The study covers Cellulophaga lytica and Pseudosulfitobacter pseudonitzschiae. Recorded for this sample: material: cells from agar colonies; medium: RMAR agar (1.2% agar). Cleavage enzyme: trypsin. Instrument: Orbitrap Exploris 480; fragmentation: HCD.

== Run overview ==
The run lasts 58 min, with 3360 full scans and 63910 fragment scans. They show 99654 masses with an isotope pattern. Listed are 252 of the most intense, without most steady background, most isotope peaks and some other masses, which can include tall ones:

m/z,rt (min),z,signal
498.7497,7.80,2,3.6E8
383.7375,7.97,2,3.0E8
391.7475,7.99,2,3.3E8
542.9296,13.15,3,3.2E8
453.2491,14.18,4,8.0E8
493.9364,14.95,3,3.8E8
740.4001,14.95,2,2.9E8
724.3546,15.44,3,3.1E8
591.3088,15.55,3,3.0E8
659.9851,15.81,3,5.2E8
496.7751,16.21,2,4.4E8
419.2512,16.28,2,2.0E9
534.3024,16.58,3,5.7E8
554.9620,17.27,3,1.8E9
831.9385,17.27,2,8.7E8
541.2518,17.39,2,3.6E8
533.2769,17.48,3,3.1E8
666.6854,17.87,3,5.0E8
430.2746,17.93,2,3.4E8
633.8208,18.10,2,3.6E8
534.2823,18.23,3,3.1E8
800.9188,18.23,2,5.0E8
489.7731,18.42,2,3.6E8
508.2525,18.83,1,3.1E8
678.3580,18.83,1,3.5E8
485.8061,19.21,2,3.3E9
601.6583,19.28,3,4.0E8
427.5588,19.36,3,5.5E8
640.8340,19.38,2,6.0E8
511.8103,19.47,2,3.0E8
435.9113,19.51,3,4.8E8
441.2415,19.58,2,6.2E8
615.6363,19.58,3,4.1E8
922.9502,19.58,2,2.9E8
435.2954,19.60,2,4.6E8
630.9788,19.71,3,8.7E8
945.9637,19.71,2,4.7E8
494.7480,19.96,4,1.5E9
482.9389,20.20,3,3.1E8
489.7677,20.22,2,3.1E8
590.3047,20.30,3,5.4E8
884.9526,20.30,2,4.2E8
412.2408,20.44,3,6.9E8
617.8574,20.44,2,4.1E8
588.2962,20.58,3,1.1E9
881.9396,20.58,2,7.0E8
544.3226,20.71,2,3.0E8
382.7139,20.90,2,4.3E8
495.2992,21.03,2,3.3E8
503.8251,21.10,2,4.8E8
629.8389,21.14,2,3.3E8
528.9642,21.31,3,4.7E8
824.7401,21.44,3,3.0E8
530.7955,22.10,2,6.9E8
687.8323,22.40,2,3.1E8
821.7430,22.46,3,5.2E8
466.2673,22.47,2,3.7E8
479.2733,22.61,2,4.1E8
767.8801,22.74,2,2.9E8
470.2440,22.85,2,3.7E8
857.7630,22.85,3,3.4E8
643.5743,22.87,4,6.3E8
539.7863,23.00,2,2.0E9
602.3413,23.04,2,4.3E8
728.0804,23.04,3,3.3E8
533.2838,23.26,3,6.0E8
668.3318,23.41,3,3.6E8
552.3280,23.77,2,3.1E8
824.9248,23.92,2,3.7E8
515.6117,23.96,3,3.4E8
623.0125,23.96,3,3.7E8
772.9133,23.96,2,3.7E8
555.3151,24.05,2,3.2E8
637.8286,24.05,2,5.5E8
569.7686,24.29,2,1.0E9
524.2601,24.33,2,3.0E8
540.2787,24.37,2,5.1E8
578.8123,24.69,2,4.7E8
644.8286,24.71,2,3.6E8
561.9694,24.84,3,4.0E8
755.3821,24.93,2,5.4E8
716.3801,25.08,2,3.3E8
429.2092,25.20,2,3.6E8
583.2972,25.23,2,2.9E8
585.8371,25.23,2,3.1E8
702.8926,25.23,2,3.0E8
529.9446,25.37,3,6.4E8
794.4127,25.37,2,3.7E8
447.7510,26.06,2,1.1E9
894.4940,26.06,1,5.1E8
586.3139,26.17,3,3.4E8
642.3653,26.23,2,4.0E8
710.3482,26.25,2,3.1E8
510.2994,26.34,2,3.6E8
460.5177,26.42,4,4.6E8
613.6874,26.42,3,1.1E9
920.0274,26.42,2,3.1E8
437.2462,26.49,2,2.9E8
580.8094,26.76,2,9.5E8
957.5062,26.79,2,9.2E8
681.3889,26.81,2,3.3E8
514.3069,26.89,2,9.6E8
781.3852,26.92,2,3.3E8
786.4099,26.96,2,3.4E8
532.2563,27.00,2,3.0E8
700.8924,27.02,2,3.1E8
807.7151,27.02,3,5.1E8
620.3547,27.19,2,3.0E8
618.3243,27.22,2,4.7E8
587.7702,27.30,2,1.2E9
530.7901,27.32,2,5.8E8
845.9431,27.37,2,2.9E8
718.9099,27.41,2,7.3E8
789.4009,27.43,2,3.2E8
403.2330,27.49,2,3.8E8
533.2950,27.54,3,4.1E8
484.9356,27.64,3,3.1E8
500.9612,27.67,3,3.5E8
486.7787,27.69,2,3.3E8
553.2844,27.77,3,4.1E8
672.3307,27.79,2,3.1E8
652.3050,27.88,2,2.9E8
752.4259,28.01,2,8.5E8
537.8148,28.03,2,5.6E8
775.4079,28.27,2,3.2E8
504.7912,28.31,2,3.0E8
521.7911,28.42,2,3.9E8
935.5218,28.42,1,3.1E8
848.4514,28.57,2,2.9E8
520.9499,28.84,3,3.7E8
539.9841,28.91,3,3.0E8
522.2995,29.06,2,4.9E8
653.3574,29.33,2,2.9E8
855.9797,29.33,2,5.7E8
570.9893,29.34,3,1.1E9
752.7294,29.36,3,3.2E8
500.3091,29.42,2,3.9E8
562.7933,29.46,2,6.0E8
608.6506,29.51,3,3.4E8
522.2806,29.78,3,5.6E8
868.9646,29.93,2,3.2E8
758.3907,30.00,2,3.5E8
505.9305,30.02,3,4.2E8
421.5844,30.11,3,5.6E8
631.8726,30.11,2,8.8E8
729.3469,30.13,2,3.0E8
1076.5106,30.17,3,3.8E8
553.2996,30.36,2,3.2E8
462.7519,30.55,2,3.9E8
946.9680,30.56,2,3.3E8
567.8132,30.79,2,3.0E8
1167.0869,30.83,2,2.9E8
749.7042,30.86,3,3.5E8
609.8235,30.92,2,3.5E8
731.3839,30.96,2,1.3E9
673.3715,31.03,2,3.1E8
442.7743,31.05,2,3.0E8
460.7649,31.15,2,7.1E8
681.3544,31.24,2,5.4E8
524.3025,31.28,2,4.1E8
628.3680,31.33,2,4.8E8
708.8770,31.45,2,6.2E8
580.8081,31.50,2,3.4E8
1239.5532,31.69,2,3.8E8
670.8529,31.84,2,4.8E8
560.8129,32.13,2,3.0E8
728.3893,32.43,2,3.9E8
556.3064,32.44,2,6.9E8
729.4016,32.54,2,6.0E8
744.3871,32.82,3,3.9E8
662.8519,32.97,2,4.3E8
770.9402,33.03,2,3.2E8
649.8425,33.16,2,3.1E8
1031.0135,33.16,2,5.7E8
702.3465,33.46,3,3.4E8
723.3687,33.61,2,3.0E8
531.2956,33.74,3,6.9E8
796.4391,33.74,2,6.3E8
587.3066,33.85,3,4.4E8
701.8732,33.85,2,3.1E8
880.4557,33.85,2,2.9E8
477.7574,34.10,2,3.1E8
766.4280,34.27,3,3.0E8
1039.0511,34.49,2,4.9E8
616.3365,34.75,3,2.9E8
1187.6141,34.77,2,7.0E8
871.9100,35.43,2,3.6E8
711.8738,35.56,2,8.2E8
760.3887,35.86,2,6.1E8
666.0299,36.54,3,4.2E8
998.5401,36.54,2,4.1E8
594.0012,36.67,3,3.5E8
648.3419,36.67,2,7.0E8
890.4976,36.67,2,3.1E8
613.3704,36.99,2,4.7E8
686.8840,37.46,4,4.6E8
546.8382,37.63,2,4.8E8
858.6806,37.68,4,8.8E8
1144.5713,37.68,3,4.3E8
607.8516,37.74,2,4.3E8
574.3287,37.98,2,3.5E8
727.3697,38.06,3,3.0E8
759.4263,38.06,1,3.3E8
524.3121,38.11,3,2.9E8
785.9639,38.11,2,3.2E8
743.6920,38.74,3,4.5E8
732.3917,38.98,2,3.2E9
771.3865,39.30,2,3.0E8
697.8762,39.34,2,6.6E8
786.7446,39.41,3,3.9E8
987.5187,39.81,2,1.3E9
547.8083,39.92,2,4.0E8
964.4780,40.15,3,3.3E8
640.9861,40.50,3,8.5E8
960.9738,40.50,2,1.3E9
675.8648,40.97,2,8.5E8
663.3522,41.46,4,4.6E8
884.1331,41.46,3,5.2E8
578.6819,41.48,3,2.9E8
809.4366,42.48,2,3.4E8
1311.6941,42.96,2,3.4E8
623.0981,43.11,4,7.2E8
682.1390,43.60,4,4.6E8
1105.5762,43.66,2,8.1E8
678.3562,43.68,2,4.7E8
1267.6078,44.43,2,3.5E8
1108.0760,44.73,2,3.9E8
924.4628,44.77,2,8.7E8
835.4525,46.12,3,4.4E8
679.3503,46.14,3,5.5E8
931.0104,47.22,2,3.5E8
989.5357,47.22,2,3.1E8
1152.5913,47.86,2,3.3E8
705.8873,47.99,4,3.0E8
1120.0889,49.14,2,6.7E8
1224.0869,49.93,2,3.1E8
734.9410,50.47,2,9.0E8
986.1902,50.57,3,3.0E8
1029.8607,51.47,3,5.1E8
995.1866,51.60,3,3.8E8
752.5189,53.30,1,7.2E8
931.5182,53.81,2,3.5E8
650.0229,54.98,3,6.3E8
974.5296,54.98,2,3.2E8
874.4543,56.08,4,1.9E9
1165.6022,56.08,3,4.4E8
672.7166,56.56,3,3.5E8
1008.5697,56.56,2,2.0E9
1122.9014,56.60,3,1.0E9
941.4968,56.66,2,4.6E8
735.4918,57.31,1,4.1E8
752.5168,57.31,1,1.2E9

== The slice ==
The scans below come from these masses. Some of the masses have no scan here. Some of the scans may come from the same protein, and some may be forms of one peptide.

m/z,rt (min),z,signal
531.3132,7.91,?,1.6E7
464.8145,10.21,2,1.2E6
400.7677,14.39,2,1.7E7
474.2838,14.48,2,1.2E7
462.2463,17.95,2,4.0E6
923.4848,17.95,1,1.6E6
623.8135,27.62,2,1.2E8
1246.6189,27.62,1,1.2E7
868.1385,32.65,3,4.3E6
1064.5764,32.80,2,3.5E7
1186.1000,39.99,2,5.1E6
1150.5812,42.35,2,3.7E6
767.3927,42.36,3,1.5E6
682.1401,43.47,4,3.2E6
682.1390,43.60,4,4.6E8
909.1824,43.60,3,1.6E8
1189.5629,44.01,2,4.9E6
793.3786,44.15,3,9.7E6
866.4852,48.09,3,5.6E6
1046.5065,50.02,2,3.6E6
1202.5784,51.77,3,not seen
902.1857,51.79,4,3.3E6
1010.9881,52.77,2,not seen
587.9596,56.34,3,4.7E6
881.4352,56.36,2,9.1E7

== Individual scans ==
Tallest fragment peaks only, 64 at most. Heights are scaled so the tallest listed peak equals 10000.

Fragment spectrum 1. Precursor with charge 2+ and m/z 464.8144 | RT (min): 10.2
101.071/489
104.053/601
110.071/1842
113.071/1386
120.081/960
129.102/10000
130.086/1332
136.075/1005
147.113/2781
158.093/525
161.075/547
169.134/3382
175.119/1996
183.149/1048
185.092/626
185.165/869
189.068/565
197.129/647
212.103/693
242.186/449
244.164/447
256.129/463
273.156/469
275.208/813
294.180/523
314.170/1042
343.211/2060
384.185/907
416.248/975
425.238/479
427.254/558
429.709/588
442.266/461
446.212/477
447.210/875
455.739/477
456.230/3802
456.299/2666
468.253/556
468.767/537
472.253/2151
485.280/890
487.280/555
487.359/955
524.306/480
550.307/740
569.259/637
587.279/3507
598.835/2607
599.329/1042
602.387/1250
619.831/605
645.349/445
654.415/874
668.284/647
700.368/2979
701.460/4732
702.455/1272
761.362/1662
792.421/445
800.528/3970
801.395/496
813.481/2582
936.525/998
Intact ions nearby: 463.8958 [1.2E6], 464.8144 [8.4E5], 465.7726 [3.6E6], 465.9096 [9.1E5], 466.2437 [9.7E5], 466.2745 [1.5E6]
What each peak is:
129.102: y1-H2O
130.086: y1-NH3
147.113: y1
275.208: y2
314.170: int. VVD
425.238: b4-NH3
427.254: int. VDVL
442.266: b4
456.299: p-NH3 2+
487.359: y4
524.306: b5-NH3
602.387: y5
654.415: b6
701.460: y6
800.528: y7
Ranked matches:
1. KVVDVLKK	0.99

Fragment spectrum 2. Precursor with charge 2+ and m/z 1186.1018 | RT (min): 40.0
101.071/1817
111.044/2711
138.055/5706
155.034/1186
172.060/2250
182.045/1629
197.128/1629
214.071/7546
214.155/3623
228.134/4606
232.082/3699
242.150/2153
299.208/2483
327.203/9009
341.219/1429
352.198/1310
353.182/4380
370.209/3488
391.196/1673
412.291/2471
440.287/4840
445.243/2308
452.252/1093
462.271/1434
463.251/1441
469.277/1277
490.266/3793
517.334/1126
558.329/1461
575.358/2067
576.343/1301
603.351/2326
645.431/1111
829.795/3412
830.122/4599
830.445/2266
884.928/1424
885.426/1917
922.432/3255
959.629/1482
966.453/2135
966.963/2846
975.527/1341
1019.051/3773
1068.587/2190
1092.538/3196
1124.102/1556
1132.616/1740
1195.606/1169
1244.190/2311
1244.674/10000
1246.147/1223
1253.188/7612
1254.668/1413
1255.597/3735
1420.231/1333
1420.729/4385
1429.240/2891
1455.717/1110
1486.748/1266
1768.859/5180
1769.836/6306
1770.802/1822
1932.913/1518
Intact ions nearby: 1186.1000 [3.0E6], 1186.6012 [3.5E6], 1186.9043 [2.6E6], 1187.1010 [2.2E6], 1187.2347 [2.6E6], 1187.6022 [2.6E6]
What each peak is:
228.134: b3
299.208: a4
327.203: b4
391.196: int. YGLG
412.291: a5
440.287: b5
445.243: y4-H2O
463.251: y4
558.329: y5-H2O
575.358: a6
603.351: b6
884.928: y16 2+
885.426: y16 2+ iso1
922.432: y8
966.453: y17 2+
966.963: y17 2+ iso1
1092.538: y10
1255.597: y11
1455.717: y13
1768.859: y16
Ranked matches:
1. GGLVIYPTDTVYGLGC[+71.0371]DITNTK	0.90

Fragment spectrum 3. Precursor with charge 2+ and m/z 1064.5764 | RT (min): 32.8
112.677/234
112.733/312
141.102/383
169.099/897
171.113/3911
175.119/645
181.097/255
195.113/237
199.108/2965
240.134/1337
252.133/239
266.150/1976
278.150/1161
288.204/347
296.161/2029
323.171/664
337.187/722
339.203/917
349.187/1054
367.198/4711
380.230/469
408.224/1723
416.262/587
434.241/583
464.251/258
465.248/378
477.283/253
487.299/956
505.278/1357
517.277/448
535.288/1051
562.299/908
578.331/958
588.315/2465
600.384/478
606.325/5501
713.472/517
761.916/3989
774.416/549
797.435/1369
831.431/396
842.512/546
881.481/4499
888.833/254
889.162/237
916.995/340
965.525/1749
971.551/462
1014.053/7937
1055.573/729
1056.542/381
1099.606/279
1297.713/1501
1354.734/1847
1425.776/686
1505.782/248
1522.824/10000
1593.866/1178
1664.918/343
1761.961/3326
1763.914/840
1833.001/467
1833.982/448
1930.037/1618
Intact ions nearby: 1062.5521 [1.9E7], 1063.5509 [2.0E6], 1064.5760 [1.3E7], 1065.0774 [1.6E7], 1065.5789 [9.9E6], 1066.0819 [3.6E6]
What each peak is:
141.102: int. PA-CO
169.099: int. PA
171.113: a2
175.119: y1
181.097: b2-H2O
195.113: int. PP
199.108: b2
240.134: int. APA
266.150: int. PPA
278.150: b3-H2O
288.204: y2
296.161: b3
323.171: int. PAGP
337.187: int. PAPA
339.203: a4
349.187: b4-H2O
367.198: b4
408.224: int. PAPAA
416.262: y3
434.241: int. PPAPA
464.251: b5
465.248: int. PAAPAG
487.299: y4
505.278: int. PPAPAA
517.277: b6-H2O
535.288: b6
578.331: a7
588.315: b7-H2O
600.384: y5
606.325: b7
713.472: y6
761.916: y14 2+
774.416: b9
797.435: y15 2+
831.431: b10
842.512: y7
881.481: y17 2+
916.995: y18 2+
965.525: y19 2+
971.551: y8
1014.053: y20 2+
1055.573: p-H2O 2+
1099.606: y9
1297.713: y11
1354.734: y12
1425.776: y13
1522.824: y14
1593.866: y15
1761.961: y17
1833.001: y18
1930.037: y19
Ranked matches:
1. TPPAPAAPAGPTQEELLAQIR	0.99

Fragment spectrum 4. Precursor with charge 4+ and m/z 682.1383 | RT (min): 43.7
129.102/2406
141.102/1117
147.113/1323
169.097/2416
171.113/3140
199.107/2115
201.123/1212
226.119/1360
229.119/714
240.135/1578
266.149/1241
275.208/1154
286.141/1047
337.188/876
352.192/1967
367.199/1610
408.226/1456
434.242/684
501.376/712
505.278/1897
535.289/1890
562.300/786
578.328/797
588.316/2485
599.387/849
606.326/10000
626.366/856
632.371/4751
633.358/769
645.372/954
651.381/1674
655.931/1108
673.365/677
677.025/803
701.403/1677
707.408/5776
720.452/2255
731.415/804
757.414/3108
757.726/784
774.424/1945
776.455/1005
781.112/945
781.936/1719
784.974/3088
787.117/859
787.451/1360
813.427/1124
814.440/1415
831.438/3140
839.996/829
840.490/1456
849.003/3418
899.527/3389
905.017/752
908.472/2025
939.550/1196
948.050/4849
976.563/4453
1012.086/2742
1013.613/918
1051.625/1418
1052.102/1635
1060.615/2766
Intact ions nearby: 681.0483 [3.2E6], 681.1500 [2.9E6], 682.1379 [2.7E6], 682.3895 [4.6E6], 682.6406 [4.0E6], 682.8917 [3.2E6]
Against scan 3, the neutral mass is about 597.39 Da heavier. The peaks in common include scan 3's b2, b4, b6, b7 and b10. Moved by the same mass, divided by the ion's charge: that scan's y14 2+ to 1060.615 (y19 2+ here).
What each peak is:
129.102: y1-H2O
141.102: int. PA-CO
147.113: y1
169.097: int. PA
171.113: a2
199.107: b2
201.123: int. DL-CO
226.119: int. PAG
229.119: int. DL
240.135: int. APA
266.149: int. PPA
275.208: y2
337.188: int. PAPA
367.199: b4
408.226: int. PAPAA
434.242: int. PPAPA
501.376: y4
505.278: int. PPAPAA
535.289: b6
578.328: a7
588.316: b7-H2O
599.387: y10 2+
606.326: b7
632.371: y16 3+
651.381: y17 3+
655.931: y11 2+
707.408: y19 3+
720.452: y12 2+
776.455: y13-NH3 2+
784.974: y13 2+
787.117: y22 3+
787.451: y22 3+ iso1
813.427: b10-H2O
831.438: b10
839.996: y14-H2O 2+
840.490: y14-NH3 2+
849.003: y14 2+
899.527: y15 2+
948.050: y16 2+
976.563: y17 2+
1012.086: y18 2+
1052.102: y19-NH3 2+
1060.615: y19 2+
Ranked matches:
1. TPPAPAAPAGPTQEELLAQIRDLLKK	0.98

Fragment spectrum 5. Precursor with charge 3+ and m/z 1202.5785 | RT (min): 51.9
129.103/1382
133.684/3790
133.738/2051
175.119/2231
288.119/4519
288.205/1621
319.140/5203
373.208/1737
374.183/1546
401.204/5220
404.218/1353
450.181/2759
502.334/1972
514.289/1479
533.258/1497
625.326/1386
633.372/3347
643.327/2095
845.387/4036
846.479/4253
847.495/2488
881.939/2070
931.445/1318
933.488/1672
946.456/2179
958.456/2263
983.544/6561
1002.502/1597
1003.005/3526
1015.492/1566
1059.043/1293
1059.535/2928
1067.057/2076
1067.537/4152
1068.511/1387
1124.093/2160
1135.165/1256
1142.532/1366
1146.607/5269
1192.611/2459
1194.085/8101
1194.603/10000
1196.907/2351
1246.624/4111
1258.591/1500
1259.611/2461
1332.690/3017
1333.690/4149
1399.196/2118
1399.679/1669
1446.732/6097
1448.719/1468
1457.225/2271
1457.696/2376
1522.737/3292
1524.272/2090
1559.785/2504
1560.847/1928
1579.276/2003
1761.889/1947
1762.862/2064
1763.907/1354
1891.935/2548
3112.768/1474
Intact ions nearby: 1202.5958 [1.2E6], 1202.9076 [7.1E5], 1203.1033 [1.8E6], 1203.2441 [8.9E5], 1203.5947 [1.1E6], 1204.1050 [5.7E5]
What each peak is:
129.103: y1-H2O
319.140: b3
404.218: y4
450.181: b4
533.258: y5
1067.057: y20 2+
1196.907: p-NH3 3+
1246.624: y12
1259.611: b23 2+
1399.196: y26 2+
Ranked matches:
1. GFNMIMDGELDHLPESAFNLKGTIEEAIEAGEK	0.90
Apparently also in the isolation window: TGEILESDINWYHNVMTLLR (2+, m/z 1202.60): y1 175.119, b3 288.119, y2 288.205, b4 401.204, y4 502.334, b5 514.289, y8 983.544, y9 1146.607, y10 1332.690, y11 1446.732, y14 1761.889

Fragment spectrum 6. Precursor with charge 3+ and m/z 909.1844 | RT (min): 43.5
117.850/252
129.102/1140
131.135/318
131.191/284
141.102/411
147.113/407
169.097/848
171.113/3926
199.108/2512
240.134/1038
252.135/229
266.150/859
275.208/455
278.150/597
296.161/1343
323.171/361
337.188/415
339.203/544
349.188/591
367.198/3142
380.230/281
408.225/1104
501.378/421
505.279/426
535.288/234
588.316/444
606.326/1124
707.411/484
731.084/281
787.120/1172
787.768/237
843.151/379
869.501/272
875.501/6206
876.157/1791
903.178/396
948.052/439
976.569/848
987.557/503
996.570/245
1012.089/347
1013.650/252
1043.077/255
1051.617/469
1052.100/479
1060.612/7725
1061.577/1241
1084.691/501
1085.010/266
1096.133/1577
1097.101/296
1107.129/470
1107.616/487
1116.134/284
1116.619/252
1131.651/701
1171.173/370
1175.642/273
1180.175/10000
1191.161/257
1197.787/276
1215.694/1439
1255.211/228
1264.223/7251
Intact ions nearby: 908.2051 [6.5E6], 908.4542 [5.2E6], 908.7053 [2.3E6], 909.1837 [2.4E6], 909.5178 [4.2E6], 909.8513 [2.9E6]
Same neutral mass as scan 4, in a different charge state and at about the same time. The peaks in common include scan 4's b7, y1, y2, y4, y16 2+, y17 2+, y18 2+ and y19 2+.
What each peak is:
129.102: y1-H2O
141.102: int. PA-CO
147.113: y1
169.097: int. PA
171.113: a2
199.108: b2
240.134: int. APA
266.150: int. PPA
275.208: y2
278.150: b3-H2O
296.161: b3
323.171: int. PAGP
337.188: int. PAPA
339.203: a4
349.188: b4-H2O
367.198: b4
408.225: int. PAPAA
501.378: y4
505.279: int. PPAPAA
535.288: b6
588.316: b7-H2O
606.326: b7
843.151: y24 3+
875.501: y25 3+
903.178: p-H2O 3+
948.052: y16 2+
976.569: y17 2+
1012.089: y18 2+
1013.650: y8
1051.617: y19-H2O 2+
1052.100: y19-NH3 2+
1060.612: y19 2+
1084.691: y9
1096.133: y20 2+
1131.651: y21 2+
1171.173: y22-H2O 2+
1180.175: y22 2+
1197.787: y10
1215.694: y23 2+
1255.211: y24-H2O 2+
1264.223: y24 2+
Ranked matches:
1. TPPAPAAPAGPTQEELLAQIRDLLKK	0.99

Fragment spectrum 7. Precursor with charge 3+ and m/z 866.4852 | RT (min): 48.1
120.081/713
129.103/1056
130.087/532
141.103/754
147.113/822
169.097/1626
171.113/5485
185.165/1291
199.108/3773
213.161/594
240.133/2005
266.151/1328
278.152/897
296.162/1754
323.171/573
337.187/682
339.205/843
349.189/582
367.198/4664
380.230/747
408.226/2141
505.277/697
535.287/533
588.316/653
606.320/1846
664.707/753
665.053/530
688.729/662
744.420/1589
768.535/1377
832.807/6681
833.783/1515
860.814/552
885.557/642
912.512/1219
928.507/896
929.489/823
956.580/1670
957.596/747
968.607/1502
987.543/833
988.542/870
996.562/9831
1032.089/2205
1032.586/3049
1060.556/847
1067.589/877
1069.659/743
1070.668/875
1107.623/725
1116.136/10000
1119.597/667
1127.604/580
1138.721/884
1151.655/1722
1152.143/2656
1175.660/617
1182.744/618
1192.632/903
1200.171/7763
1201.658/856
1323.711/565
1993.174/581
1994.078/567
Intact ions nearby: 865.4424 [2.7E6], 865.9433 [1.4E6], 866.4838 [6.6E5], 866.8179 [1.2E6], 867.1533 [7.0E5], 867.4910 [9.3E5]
Against scan 4, this peptide measures about 128.09 Da lighter. The peaks in common include that scan's b2, b4, b6, b7 and y1. Shifted by that mass, divided by the ion's charge: scan 4's y17 2+ to 912.512 (y16 2+ here), y19 2+ to 996.562 (y18 2+ here).
What each peak is:
129.103: y1-H2O
130.087: y1-NH3
141.103: int. PA-CO
147.113: y1
169.097: int. PA
171.113: a2
199.108: b2
240.133: int. APA
266.151: int. PPA
278.152: b3-H2O
296.162: b3
323.171: int. PAGP
337.187: int. PAPA
339.205: a4
349.189: b4-H2O
367.198: b4
408.226: int. PAPAA
505.277: int. PPAPAA
535.287: b6
588.316: b7-H2O
606.320: b7
860.814: p-NH3 3+
885.557: y7
912.512: y16 2+
928.507: b11
956.580: y8
987.543: y18-H2O 2+
996.562: y18 2+
1032.089: y19 2+
1032.586: y19 2+ iso1
1067.589: y20 2+
1069.659: y9
1070.668: y9 iso1
1107.623: y21-NH3 2+
1116.136: y21 2+
1151.655: y22 2+
1182.744: y10
1200.171: y23 2+
Ranked matches:
1. TPPAPAAPAGPTQEELLAQIRDLLK	0.99

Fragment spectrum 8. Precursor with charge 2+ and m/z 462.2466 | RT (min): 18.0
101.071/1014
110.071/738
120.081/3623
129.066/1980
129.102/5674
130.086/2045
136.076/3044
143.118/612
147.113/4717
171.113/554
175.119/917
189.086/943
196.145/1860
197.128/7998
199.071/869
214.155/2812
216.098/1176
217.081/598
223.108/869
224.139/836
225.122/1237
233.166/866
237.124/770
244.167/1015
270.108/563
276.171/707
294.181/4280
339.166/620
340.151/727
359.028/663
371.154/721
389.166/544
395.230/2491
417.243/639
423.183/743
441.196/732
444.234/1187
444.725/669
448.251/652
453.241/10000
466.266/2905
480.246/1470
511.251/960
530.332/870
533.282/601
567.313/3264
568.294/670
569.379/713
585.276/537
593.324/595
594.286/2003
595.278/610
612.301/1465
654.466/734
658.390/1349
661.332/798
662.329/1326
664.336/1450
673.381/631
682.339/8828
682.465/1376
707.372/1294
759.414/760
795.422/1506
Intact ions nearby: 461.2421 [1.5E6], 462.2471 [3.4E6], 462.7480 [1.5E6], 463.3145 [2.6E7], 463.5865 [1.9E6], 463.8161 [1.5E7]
What each peak is:
101.071: a1
120.081: immonium F
129.102: y1-H2O
130.086: y1-NH3
147.113: y1
189.086: int. DT-CO
199.071: int. DT-H2O
214.155: a2
217.081: int. DT
224.139: b2-H2O
225.122: b2-NH3
276.171: y2-H2O
294.181: y2
339.166: b3-H2O
340.151: b3-NH3
389.166: int. DTAT
395.230: y3
441.196: b4-NH3
448.251: y4-H2O
453.241: p-H2O 2+
466.266: y4
511.251: b5-H2O
567.313: y5
612.301: b6-H2O
664.336: y6-H2O
682.339: y6
795.422: y7
Ranked matches:
1. QIDTATFK	0.99

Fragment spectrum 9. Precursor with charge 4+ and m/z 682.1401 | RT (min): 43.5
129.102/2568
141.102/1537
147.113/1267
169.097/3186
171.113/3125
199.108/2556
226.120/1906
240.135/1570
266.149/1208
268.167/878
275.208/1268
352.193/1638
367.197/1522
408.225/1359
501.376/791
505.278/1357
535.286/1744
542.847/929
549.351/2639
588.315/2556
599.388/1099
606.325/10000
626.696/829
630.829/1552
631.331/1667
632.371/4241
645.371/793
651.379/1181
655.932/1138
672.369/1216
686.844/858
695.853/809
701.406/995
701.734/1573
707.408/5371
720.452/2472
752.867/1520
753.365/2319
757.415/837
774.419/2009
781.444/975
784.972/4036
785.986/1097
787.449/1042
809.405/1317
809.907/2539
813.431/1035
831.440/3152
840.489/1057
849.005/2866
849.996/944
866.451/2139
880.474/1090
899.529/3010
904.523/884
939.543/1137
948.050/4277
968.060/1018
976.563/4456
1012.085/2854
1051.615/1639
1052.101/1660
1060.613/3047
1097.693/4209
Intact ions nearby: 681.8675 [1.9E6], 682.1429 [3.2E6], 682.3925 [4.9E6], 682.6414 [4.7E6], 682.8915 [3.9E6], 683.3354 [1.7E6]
Same neutral mass as scan 6, in a different charge state and at about the same time. The peaks in common include scan 6's b7, y1, y2, y4, y16 2+, y17 2+, y18 2+ and y19 2+.
What each peak is:
129.102: y1-H2O
141.102: int. PA-CO
147.113: y1
169.097: int. PA
171.113: a2
199.108: b2
226.120: int. PAG
240.135: int. APA
266.149: int. PPA
268.167: a3
275.208: y2
367.197: b4
408.225: int. PAPAA
501.376: y4
505.278: int. PPAPAA
535.286: b6
542.847: y9 2+
588.315: b7-H2O
599.388: y10 2+
606.325: b7
632.371: y16 3+
651.379: y17 3+
655.932: y11 2+
707.408: y19 3+
720.452: y12 2+
774.419: b9
784.972: y13 2+
813.431: b10-H2O
831.440: b10
840.489: y14-NH3 2+
849.005: y14 2+
899.529: y15 2+
939.543: y16-NH3 2+
948.050: y16 2+
976.563: y17 2+
1012.085: y18 2+
1052.101: y19-NH3 2+
1060.613: y19 2+
Ranked matches:
1. TPPAPAAPAGPTQEELLAQIRDLLKK	0.98

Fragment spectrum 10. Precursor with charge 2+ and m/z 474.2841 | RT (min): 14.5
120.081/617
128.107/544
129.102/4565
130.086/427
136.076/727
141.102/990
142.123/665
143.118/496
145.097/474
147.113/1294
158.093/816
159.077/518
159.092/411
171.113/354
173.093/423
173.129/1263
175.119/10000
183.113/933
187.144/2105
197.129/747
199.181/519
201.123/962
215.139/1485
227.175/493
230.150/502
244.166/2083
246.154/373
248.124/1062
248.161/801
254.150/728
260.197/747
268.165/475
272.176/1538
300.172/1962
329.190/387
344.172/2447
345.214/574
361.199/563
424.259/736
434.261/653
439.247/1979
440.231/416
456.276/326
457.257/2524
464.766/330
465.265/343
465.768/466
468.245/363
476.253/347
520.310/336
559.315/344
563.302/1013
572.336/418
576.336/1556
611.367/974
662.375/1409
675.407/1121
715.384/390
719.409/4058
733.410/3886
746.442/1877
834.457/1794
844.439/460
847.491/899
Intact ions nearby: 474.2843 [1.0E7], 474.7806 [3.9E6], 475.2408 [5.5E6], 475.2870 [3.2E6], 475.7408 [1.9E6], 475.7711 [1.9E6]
What each peak is: nothing assigned
Ranked matches: unassigned

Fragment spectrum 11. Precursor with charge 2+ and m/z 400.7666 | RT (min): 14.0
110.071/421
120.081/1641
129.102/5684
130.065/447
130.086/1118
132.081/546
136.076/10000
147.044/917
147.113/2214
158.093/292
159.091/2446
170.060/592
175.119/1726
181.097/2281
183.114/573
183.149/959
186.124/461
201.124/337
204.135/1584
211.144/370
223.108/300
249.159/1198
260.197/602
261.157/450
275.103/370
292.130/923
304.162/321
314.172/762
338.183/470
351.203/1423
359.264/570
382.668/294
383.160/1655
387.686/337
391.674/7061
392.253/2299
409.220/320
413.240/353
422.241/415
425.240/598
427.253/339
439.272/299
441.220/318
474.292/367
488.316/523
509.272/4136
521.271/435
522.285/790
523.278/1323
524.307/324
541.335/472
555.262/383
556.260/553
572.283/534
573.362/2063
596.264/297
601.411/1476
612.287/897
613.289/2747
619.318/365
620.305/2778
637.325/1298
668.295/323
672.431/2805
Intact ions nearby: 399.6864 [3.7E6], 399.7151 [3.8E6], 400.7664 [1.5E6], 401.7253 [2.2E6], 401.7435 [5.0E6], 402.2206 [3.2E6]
Relative to scan 1, this peptide measures about 128.10 Da lighter. Shared peaks include that scan's y1. Shifted by that mass: that scan's y4 to 359.264 (y3 here), y5 to 474.292 (y4 here), y6 to 573.362 (y5 here), y7 to 672.431 (y6 here).
What each peak is:
129.102: y1-H2O
130.086: y1-NH3
147.113: y1
211.144: b2-NH3
260.197: y2
359.264: y3
392.253: p-NH3 2+
425.240: b4-NH3
474.292: y4
524.307: b5-NH3
541.335: b5
573.362: y5
672.431: y6
Ranked matches:
1. KVVDVLK	0.95

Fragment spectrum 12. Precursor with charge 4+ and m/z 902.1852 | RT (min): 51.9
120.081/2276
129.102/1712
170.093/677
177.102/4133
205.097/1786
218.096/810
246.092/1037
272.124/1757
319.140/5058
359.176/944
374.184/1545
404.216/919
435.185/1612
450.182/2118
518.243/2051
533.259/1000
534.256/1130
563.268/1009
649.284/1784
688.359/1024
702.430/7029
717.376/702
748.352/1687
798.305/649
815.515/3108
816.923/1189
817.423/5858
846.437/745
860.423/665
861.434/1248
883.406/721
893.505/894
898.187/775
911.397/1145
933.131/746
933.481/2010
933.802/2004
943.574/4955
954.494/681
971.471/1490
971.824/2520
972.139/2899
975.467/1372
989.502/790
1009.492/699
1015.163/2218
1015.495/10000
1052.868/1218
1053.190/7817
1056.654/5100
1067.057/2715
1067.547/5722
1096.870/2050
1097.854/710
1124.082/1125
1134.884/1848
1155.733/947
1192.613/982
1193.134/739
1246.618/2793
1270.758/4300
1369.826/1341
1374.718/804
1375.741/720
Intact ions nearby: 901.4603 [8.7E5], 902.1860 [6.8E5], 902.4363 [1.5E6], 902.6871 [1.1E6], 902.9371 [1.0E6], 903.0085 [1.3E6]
The same neutral mass as scan 5, in a different charge state and at about the same time. The peaks in common include scan 5's b3, b4, y4, y5, y12 and y20 2+.
What each peak is:
120.081: immonium F
129.102: y1-H2O
177.102: a2
205.097: b2
319.140: b3
359.176: int. NMI
404.216: y4
450.182: b4
533.259: y5
563.268: b5
717.376: y7
846.437: y8
933.131: y26 3+
971.471: y27 3+
975.467: y9
1009.492: y19-H2O 2+
1015.163: y28 3+
1052.868: y29 3+
1067.057: y20 2+
1246.618: y12
1374.718: y13
Ranked matches:
1. GFNMIMDGELDHLPESAFNLKGTIEEAIEAGEK	0.90
Apparently also in the isolation window: AAEYVDVLQIPAFLVR (2+, m/z 902.51): b3 272.124, b5 534.256, b6 649.284, y6 702.430, b7 748.352, y7 815.515, b8 861.434, y8 943.574, b9 989.502, y9 1056.654, y10 1155.733, y11 1270.758, y12 1369.826

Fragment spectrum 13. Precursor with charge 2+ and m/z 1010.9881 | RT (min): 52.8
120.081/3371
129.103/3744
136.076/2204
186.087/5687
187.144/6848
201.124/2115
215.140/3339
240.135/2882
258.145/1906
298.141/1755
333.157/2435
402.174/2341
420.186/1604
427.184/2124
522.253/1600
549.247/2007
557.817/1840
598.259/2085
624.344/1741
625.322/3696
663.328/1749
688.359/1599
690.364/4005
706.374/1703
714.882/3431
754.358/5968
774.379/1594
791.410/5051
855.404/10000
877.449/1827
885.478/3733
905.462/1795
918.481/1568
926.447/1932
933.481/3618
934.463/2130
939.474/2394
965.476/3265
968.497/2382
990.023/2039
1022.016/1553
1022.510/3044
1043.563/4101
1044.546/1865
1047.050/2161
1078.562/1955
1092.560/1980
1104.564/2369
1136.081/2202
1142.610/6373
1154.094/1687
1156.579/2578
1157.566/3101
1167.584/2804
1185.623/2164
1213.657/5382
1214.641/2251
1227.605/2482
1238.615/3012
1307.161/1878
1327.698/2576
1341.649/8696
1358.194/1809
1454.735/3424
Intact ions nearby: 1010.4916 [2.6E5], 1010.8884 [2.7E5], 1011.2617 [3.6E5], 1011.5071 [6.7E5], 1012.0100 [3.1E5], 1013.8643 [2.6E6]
What each peak is:
120.081: immonium F
129.103: y1-H2O
136.076: immonium Y
186.087: b2
333.157: b3
402.174: b4-H2O
420.186: b4
549.247: b5-H2O
625.322: y5
939.474: y8
1167.584: y10
1238.615: y11
1341.649: y12
1454.735: y13
Ranked matches:
1. ANFSFICADLSNLSEYVK	0.90

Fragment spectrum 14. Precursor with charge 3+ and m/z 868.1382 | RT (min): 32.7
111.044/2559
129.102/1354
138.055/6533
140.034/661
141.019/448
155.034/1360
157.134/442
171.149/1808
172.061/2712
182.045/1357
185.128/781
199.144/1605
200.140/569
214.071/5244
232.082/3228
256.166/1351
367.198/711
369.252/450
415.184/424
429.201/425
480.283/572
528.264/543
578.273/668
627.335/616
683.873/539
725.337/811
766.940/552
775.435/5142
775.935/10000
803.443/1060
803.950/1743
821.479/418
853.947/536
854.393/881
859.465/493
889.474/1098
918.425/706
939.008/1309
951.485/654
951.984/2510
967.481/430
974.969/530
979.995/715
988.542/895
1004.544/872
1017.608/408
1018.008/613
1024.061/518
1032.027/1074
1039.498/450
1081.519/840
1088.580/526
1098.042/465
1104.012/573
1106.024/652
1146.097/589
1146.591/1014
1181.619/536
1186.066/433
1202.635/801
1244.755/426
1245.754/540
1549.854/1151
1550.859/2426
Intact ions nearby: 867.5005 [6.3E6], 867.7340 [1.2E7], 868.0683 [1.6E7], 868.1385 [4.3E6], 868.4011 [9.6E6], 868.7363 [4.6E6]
What each peak is:
129.102: y1-H2O
171.149: a2
199.144: b2
367.198: y3
480.283: y4
627.335: b6
853.947: y16 2+
889.474: y17 2+
939.008: y18 2+
988.542: y19 2+
1004.544: y9
1024.061: y20 2+
1088.580: y21 2+
1146.097: y22 2+
1146.591: y22 2+ iso1
1202.635: y23 2+
Ranked matches:
1. VVLDEAVVATDGTVTKPENAILYGK	0.99

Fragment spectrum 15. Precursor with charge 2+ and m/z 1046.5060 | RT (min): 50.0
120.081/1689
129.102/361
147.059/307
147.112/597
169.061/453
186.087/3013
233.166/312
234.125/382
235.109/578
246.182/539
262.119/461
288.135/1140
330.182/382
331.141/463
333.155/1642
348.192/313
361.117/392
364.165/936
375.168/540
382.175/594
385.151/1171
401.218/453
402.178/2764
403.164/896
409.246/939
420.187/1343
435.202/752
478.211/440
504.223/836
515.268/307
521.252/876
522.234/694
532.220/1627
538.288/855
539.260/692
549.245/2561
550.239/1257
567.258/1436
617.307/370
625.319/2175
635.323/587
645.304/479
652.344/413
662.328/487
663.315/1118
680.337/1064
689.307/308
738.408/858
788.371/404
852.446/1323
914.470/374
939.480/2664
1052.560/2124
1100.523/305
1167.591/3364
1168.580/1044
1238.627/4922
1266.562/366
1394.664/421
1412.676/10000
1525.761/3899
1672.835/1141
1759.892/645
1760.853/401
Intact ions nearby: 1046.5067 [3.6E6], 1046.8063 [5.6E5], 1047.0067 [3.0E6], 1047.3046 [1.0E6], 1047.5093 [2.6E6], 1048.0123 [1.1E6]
Relative to scan 13, the neutral mass is about 71.04 Da heavier. Shared peaks include that scan's b2, b3, b4, y5, y8, y10 and y11. Shifted by that mass: scan 13's y12 to 1412.676, y13 to 1525.761.
What each peak is:
120.081: immonium F
129.102: y1-H2O
147.112: y1
169.061: b2-NH3
186.087: b2
234.125: int. NF-CO
235.109: int. FS
246.182: y2
262.119: int. NF
330.182: int. SFI-H2O
333.155: b3
348.192: int. SFI
361.117: int. C[+71.0371]AD
364.165: int. FSF-H2O
382.175: int. FSF
402.178: b4-H2O
403.164: b4-NH3
409.246: y3
420.187: b4
538.288: y4
539.260: a5
549.245: b5-H2O
567.258: b5
625.319: y5
652.344: a6
662.328: b6-H2O
663.315: b6-NH3
680.337: b6
738.408: y6
852.446: y7
939.480: y8
1052.560: y9
1167.591: y10
1238.627: y11
1394.664: y12-H2O
1412.676: y12
1525.761: y13
1672.835: y14
Ranked matches:
1. ANFSFIC[+71.0371]ADLSNLSEYVK	0.90

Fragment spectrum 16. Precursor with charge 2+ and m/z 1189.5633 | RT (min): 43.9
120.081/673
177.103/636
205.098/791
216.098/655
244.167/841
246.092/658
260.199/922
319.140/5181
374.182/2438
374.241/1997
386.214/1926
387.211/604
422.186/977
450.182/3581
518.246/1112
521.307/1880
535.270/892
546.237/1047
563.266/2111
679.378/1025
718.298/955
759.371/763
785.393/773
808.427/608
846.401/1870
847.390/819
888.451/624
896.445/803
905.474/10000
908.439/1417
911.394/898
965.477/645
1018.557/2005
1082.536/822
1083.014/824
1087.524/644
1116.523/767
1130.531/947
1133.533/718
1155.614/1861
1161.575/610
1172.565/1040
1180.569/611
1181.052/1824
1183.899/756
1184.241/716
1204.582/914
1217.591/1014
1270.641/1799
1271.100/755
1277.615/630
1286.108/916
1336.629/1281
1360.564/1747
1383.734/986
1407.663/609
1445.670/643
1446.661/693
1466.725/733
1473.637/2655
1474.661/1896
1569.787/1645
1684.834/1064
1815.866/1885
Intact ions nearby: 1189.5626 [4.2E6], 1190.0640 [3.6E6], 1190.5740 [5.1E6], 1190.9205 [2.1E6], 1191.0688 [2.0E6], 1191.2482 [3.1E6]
Against scan 12, this peptide measures about 1227.60 Da lighter. Recurring here: that scan's b2, b3, b4 and b5.
What each peak is:
120.081: immonium F
177.103: a2
205.098: b2
246.092: int. NM
260.199: y2
319.140: b3
374.241: y3
422.186: a4
450.182: b4
521.307: y4
535.270: a5
546.237: b5-NH3
563.266: b5
679.378: y6
785.393: y14 2+
808.427: y7
888.451: y8-NH3
905.474: y8
908.439: y16 2+
1018.557: y9
1087.524: y19 2+
1116.523: b20 2+
1155.614: y10
1180.569: p-H2O 2+
1181.052: p-NH3 2+
1270.641: y11
1360.564: b12
1383.734: y12
1473.637: b13
1569.787: y14
1684.834: y15
1815.866: y16
Ranked matches:
1. GFNMIMDGELDHLPESAFNLK	0.99

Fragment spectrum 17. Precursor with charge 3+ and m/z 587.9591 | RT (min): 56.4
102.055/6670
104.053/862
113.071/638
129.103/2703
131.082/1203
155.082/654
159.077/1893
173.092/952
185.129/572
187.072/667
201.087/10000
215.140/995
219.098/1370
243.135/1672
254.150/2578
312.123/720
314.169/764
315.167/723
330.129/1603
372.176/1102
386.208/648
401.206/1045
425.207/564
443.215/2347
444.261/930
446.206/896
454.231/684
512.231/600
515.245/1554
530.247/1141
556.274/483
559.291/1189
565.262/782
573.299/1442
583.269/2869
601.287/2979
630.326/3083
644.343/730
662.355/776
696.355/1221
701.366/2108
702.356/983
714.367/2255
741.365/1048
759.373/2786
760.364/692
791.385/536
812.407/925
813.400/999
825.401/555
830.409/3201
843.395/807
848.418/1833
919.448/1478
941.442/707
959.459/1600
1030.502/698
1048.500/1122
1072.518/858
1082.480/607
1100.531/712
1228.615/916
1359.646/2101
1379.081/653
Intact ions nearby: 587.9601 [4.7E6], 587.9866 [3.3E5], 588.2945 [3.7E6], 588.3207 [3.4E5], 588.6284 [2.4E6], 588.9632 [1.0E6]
What each peak is:
102.055: immonium E
104.053: immonium M
131.082: a2
159.077: b2
185.129: int. AI
187.072: int. GE
201.087: y2-H2O
215.140: int. TI
219.098: y2
243.135: int. IE
254.150: b3-H2O
312.123: int. EEA-H2O
314.169: int. EAI
315.167: int. GEK
330.129: int. EEA
372.176: int. IEE
401.206: b4
443.215: int. IEEA
446.206: int. GEKM
512.231: b5-H2O
530.247: b5
583.269: b6-H2O
601.287: b6
644.343: y6-H2O
662.355: y6
696.355: b7-H2O
714.367: b7
791.385: y7
825.401: b8-H2O
830.409: y8-H2O
848.418: y8
919.448: y9
1030.502: y10-H2O
1048.500: y10
1072.518: a11
1100.531: b11
1228.615: b12
1359.646: b13
Ranked matches:
1. GTIEEAIEAGEKMLAEA	0.99

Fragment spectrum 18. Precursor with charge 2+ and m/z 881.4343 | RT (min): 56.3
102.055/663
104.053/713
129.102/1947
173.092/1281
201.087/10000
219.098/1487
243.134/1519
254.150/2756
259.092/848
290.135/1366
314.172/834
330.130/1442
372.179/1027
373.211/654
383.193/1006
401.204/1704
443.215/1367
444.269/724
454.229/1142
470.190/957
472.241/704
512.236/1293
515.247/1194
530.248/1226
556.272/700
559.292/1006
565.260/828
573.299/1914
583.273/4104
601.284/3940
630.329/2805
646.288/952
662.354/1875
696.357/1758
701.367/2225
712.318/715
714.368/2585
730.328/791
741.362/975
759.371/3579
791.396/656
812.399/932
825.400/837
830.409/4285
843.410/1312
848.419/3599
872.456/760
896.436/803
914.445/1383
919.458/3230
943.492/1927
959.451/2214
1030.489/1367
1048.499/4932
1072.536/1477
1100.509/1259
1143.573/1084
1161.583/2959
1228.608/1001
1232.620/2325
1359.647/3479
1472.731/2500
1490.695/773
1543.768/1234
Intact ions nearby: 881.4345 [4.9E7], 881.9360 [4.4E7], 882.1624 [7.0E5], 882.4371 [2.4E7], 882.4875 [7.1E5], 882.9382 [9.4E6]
The same neutral mass as scan 17, at another charge and at about the same time. Shared peaks include scan 17's b12, b13, y2, y6, y7, y8, y9 and y10.
What each peak is:
102.055: immonium E
104.053: immonium M
201.087: y2-H2O
219.098: y2
243.134: int. IE
254.150: b3-H2O
259.092: int. EE
290.135: y3
314.172: int. EAI
330.130: int. EEA
372.179: int. IEE
373.211: a4
383.193: b4-H2O
401.204: b4
443.215: int. IEEA
512.236: b5-H2O
530.248: b5
583.273: b6-H2O
601.284: b6
662.354: y6
696.357: b7-H2O
714.368: b7
791.396: y7
825.400: b8-H2O
830.409: y8-H2O
843.410: b8
848.419: y8
896.436: b9-H2O
914.445: b9
919.458: y9
1030.489: y10-H2O
1048.499: y10
1100.509: b11
1143.573: y11-H2O
1161.583: y11
1228.608: b12
1232.620: y12
1359.647: b13
1472.731: b14
1490.695: y14
1543.768: b15
Ranked matches:
1. GTIEEAIEAGEKMLAEA	0.99

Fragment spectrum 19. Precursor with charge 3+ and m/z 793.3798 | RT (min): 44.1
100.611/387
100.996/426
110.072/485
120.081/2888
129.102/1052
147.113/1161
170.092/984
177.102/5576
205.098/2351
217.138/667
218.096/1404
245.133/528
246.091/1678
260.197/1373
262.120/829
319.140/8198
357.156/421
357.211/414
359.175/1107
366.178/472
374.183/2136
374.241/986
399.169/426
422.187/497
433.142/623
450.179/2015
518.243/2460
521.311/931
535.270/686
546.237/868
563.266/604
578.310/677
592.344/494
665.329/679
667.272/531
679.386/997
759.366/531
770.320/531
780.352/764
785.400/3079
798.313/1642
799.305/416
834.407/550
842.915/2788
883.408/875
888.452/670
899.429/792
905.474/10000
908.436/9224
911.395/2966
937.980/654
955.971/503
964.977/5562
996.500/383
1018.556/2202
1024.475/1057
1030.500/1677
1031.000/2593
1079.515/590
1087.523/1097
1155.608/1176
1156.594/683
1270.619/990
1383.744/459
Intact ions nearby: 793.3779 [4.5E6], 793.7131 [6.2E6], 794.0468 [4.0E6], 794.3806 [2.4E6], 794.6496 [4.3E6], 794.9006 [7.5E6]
Same neutral mass as scan 16, in a different charge state and at about the same time. Shared peaks include scan 16's y6, y8, y9, y10, y12, y14 2+, y16 2+ and y19 2+.
What each peak is:
110.072: immonium H
120.081: immonium F
129.102: y1-H2O
147.113: y1
177.102: a2
205.098: b2
217.138: int. MI-CO
218.096: int. NM-CO
245.133: int. MI
246.091: int. NM
260.197: y2
262.120: int. FN
319.140: b3
357.211: y3-NH3
359.175: int. NMI
366.178: int. LDH
374.241: y3
422.187: a4
433.142: int. MDGE
450.179: b4
521.311: y4
535.270: a5
546.237: b5-NH3
563.266: b5
578.310: y10 2+
592.344: y5
679.386: y6
785.400: y14 2+
834.407: y15-NH3 2+
842.915: y15 2+
888.452: y8-NH3
899.429: y16-H2O 2+
905.474: y8
908.436: y16 2+
955.971: y17-H2O 2+
964.977: y17 2+
1018.556: y9
1030.500: y18 2+
1031.000: y18 2+ iso1
1087.523: y19 2+
1155.608: y10
1383.744: y12
Ranked matches:
1. GFNMIMDGELDHLPESAFNLK	0.99

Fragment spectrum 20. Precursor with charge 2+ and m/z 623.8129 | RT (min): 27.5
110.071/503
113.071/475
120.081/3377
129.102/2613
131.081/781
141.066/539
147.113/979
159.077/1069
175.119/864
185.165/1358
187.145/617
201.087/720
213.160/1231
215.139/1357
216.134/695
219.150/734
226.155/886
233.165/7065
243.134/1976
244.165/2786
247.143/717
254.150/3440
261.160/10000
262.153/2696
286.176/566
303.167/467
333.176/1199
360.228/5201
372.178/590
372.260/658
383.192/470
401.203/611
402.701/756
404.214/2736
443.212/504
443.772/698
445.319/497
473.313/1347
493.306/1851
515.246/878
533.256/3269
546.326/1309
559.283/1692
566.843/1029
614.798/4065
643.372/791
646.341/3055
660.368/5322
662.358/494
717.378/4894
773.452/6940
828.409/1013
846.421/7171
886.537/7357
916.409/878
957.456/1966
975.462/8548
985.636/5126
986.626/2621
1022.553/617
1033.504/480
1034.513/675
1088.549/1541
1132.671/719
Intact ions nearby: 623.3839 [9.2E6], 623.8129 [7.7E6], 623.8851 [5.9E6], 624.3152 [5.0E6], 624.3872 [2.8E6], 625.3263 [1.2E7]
Compared with scan 18, this peptide measures about 515.24 Da lighter. The peaks in common include scan 18's b4. Moved by the same mass: scan 18's y6 to 147.113 (y1 here), y8 to 333.176 (y3 here), y9 to 404.214 (y4 here), y10 to 533.256 (y5 here), y11 to 646.341 (y6 here).
What each peak is:
129.102: y1-H2O
131.081: a2
141.066: b2-H2O
147.113: y1
159.077: b2
244.165: a3
254.150: b3-H2O
333.176: y3
372.178: int. IEE
383.192: b4-H2O
401.203: b4
404.214: y4
443.212: int. IEEA
515.246: y5-H2O
533.256: y5
646.341: y6
717.378: y7
828.409: y8-H2O
846.421: y8
957.456: y9-H2O
975.462: y9
1088.549: y10
Ranked matches:
1. GTIEEAIEAGEK	0.99

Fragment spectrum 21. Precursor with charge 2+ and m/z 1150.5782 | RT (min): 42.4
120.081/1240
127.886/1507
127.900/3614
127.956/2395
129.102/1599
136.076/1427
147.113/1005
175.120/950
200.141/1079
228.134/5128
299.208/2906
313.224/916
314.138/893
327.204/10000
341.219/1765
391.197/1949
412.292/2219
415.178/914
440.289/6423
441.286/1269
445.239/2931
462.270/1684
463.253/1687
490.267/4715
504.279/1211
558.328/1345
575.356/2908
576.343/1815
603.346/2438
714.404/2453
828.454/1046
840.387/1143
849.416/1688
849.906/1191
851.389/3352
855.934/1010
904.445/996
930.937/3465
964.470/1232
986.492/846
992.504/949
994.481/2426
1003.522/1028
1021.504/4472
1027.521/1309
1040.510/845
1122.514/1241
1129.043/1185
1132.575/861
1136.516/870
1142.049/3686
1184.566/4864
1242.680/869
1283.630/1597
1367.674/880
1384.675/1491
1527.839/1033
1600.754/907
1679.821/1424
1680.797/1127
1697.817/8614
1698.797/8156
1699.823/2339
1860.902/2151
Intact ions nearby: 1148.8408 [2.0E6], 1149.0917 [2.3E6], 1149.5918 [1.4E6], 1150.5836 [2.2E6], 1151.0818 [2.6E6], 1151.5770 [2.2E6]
Against scan 2, the neutral mass is about 71.05 Da lighter. The peaks in common include that scan's b3, b4, b5, b6 and y4. Shifted by that mass: scan 2's y8 to 851.389, y10 to 1021.504, y11 to 1184.566, y13 to 1384.675, y16 to 1697.817.
What each peak is:
129.102: y1-H2O
136.076: immonium Y
147.113: y1
200.141: a3
228.134: b3
299.208: a4
314.138: int. PTD
327.204: b4
391.197: int. YGLG
412.292: a5
440.289: b5
445.239: y4-H2O
463.253: y4
558.328: y5-H2O
575.356: a6
576.343: y5
603.346: b6
840.387: y16-H2O 2+
849.416: y16 2+
851.389: y8
930.937: y17 2+
964.470: y9
1021.504: y10
1142.049: p-NH3 2+
1184.566: y11
1283.630: y12
1367.674: y13-NH3
1384.675: y13
1600.754: y15
1679.821: y16-H2O
1680.797: y16-NH3
1697.817: y16
1860.902: y17
Ranked matches:
1. GGLVIYPTDTVYGLGCDITNTK	0.90

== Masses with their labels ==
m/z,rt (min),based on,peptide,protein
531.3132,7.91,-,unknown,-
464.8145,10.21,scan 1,KVVDVLKK,Sua5/YciO/YrdC/YwlC family protein (F0RB13)
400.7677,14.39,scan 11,KVVDVLK,Sua5/YciO/YrdC/YwlC family protein (F0RB13)
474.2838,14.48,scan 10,unknown,-
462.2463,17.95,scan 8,QIDTATFK,Sua5/YciO/YrdC/YwlC family protein (F0RB13)
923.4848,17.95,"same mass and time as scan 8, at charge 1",QIDTATFK,Sua5/YciO/YrdC/YwlC family protein (F0RB13)
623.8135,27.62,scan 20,GTIEEAIEAGEK,atpD
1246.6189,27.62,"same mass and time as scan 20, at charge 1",GTIEEAIEAGEK,atpD
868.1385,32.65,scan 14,VVLDEAVVATDGTVTKPENAILYGK,mscL
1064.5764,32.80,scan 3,TPPAPAAPAGPTQEELLAQIR,mscL
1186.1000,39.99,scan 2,GGLVIYPTDTVYGLGC[+71.0371]DITNTK,Sua5/YciO/YrdC/YwlC family protein (F0RB13)
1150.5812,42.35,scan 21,GGLVIYPTDTVYGLGCDITNTK,Sua5/YciO/YrdC/YwlC family protein (F0RB13)
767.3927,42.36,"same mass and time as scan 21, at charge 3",GGLVIYPTDTVYGLGCDITNTK,Sua5/YciO/YrdC/YwlC family protein (F0RB13)
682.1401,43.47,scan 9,TPPAPAAPAGPTQEELLAQIRDLLKK,mscL
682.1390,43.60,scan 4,TPPAPAAPAGPTQEELLAQIRDLLKK,mscL
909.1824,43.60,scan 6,TPPAPAAPAGPTQEELLAQIRDLLKK,mscL
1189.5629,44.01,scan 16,GFNMIMDGELDHLPESAFNLK,atpD
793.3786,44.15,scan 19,GFNMIMDGELDHLPESAFNLK,atpD
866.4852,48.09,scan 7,TPPAPAAPAGPTQEELLAQIRDLLK,mscL
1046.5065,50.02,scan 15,ANFSFIC[+71.0371]ADLSNLSEYVK,Sua5/YciO/YrdC/YwlC family protein (F0RB13)
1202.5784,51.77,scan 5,GFNMIMDGELDHLPESAFNLKGTIEEAIEAGEK,atpD
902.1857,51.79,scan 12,GFNMIMDGELDHLPESAFNLKGTIEEAIEAGEK,atpD
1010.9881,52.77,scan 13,ANFSFICADLSNLSEYVK,Sua5/YciO/YrdC/YwlC family protein (F0RB13)
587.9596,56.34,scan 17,GTIEEAIEAGEKMLAEA,atpD
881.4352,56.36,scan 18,GTIEEAIEAGEKMLAEA,atpD

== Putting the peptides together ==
- Scans 1, 2, 8, 11, 13, 15 and 21: 5 peptides of Sua5/YciO/YrdC/YwlC family protein (Celly_2773, F0RB13). These scans cover residues 19-48 and 64-89 of its 206 residues.
- Scans 3, 4, 6, 7, 9 and 14: 4 peptides of Large-conductance mechanosensitive channel (mscL, F0RG44). These scans cover residues 57-81 and 108-133 of its 133 residues.
- Scans 5, 12, 16, 17, 18, 19 and 20: 4 peptides of ATP synthase subunit beta (atpD, F0RER9). These scans cover residues 465-502 of its 502 residues.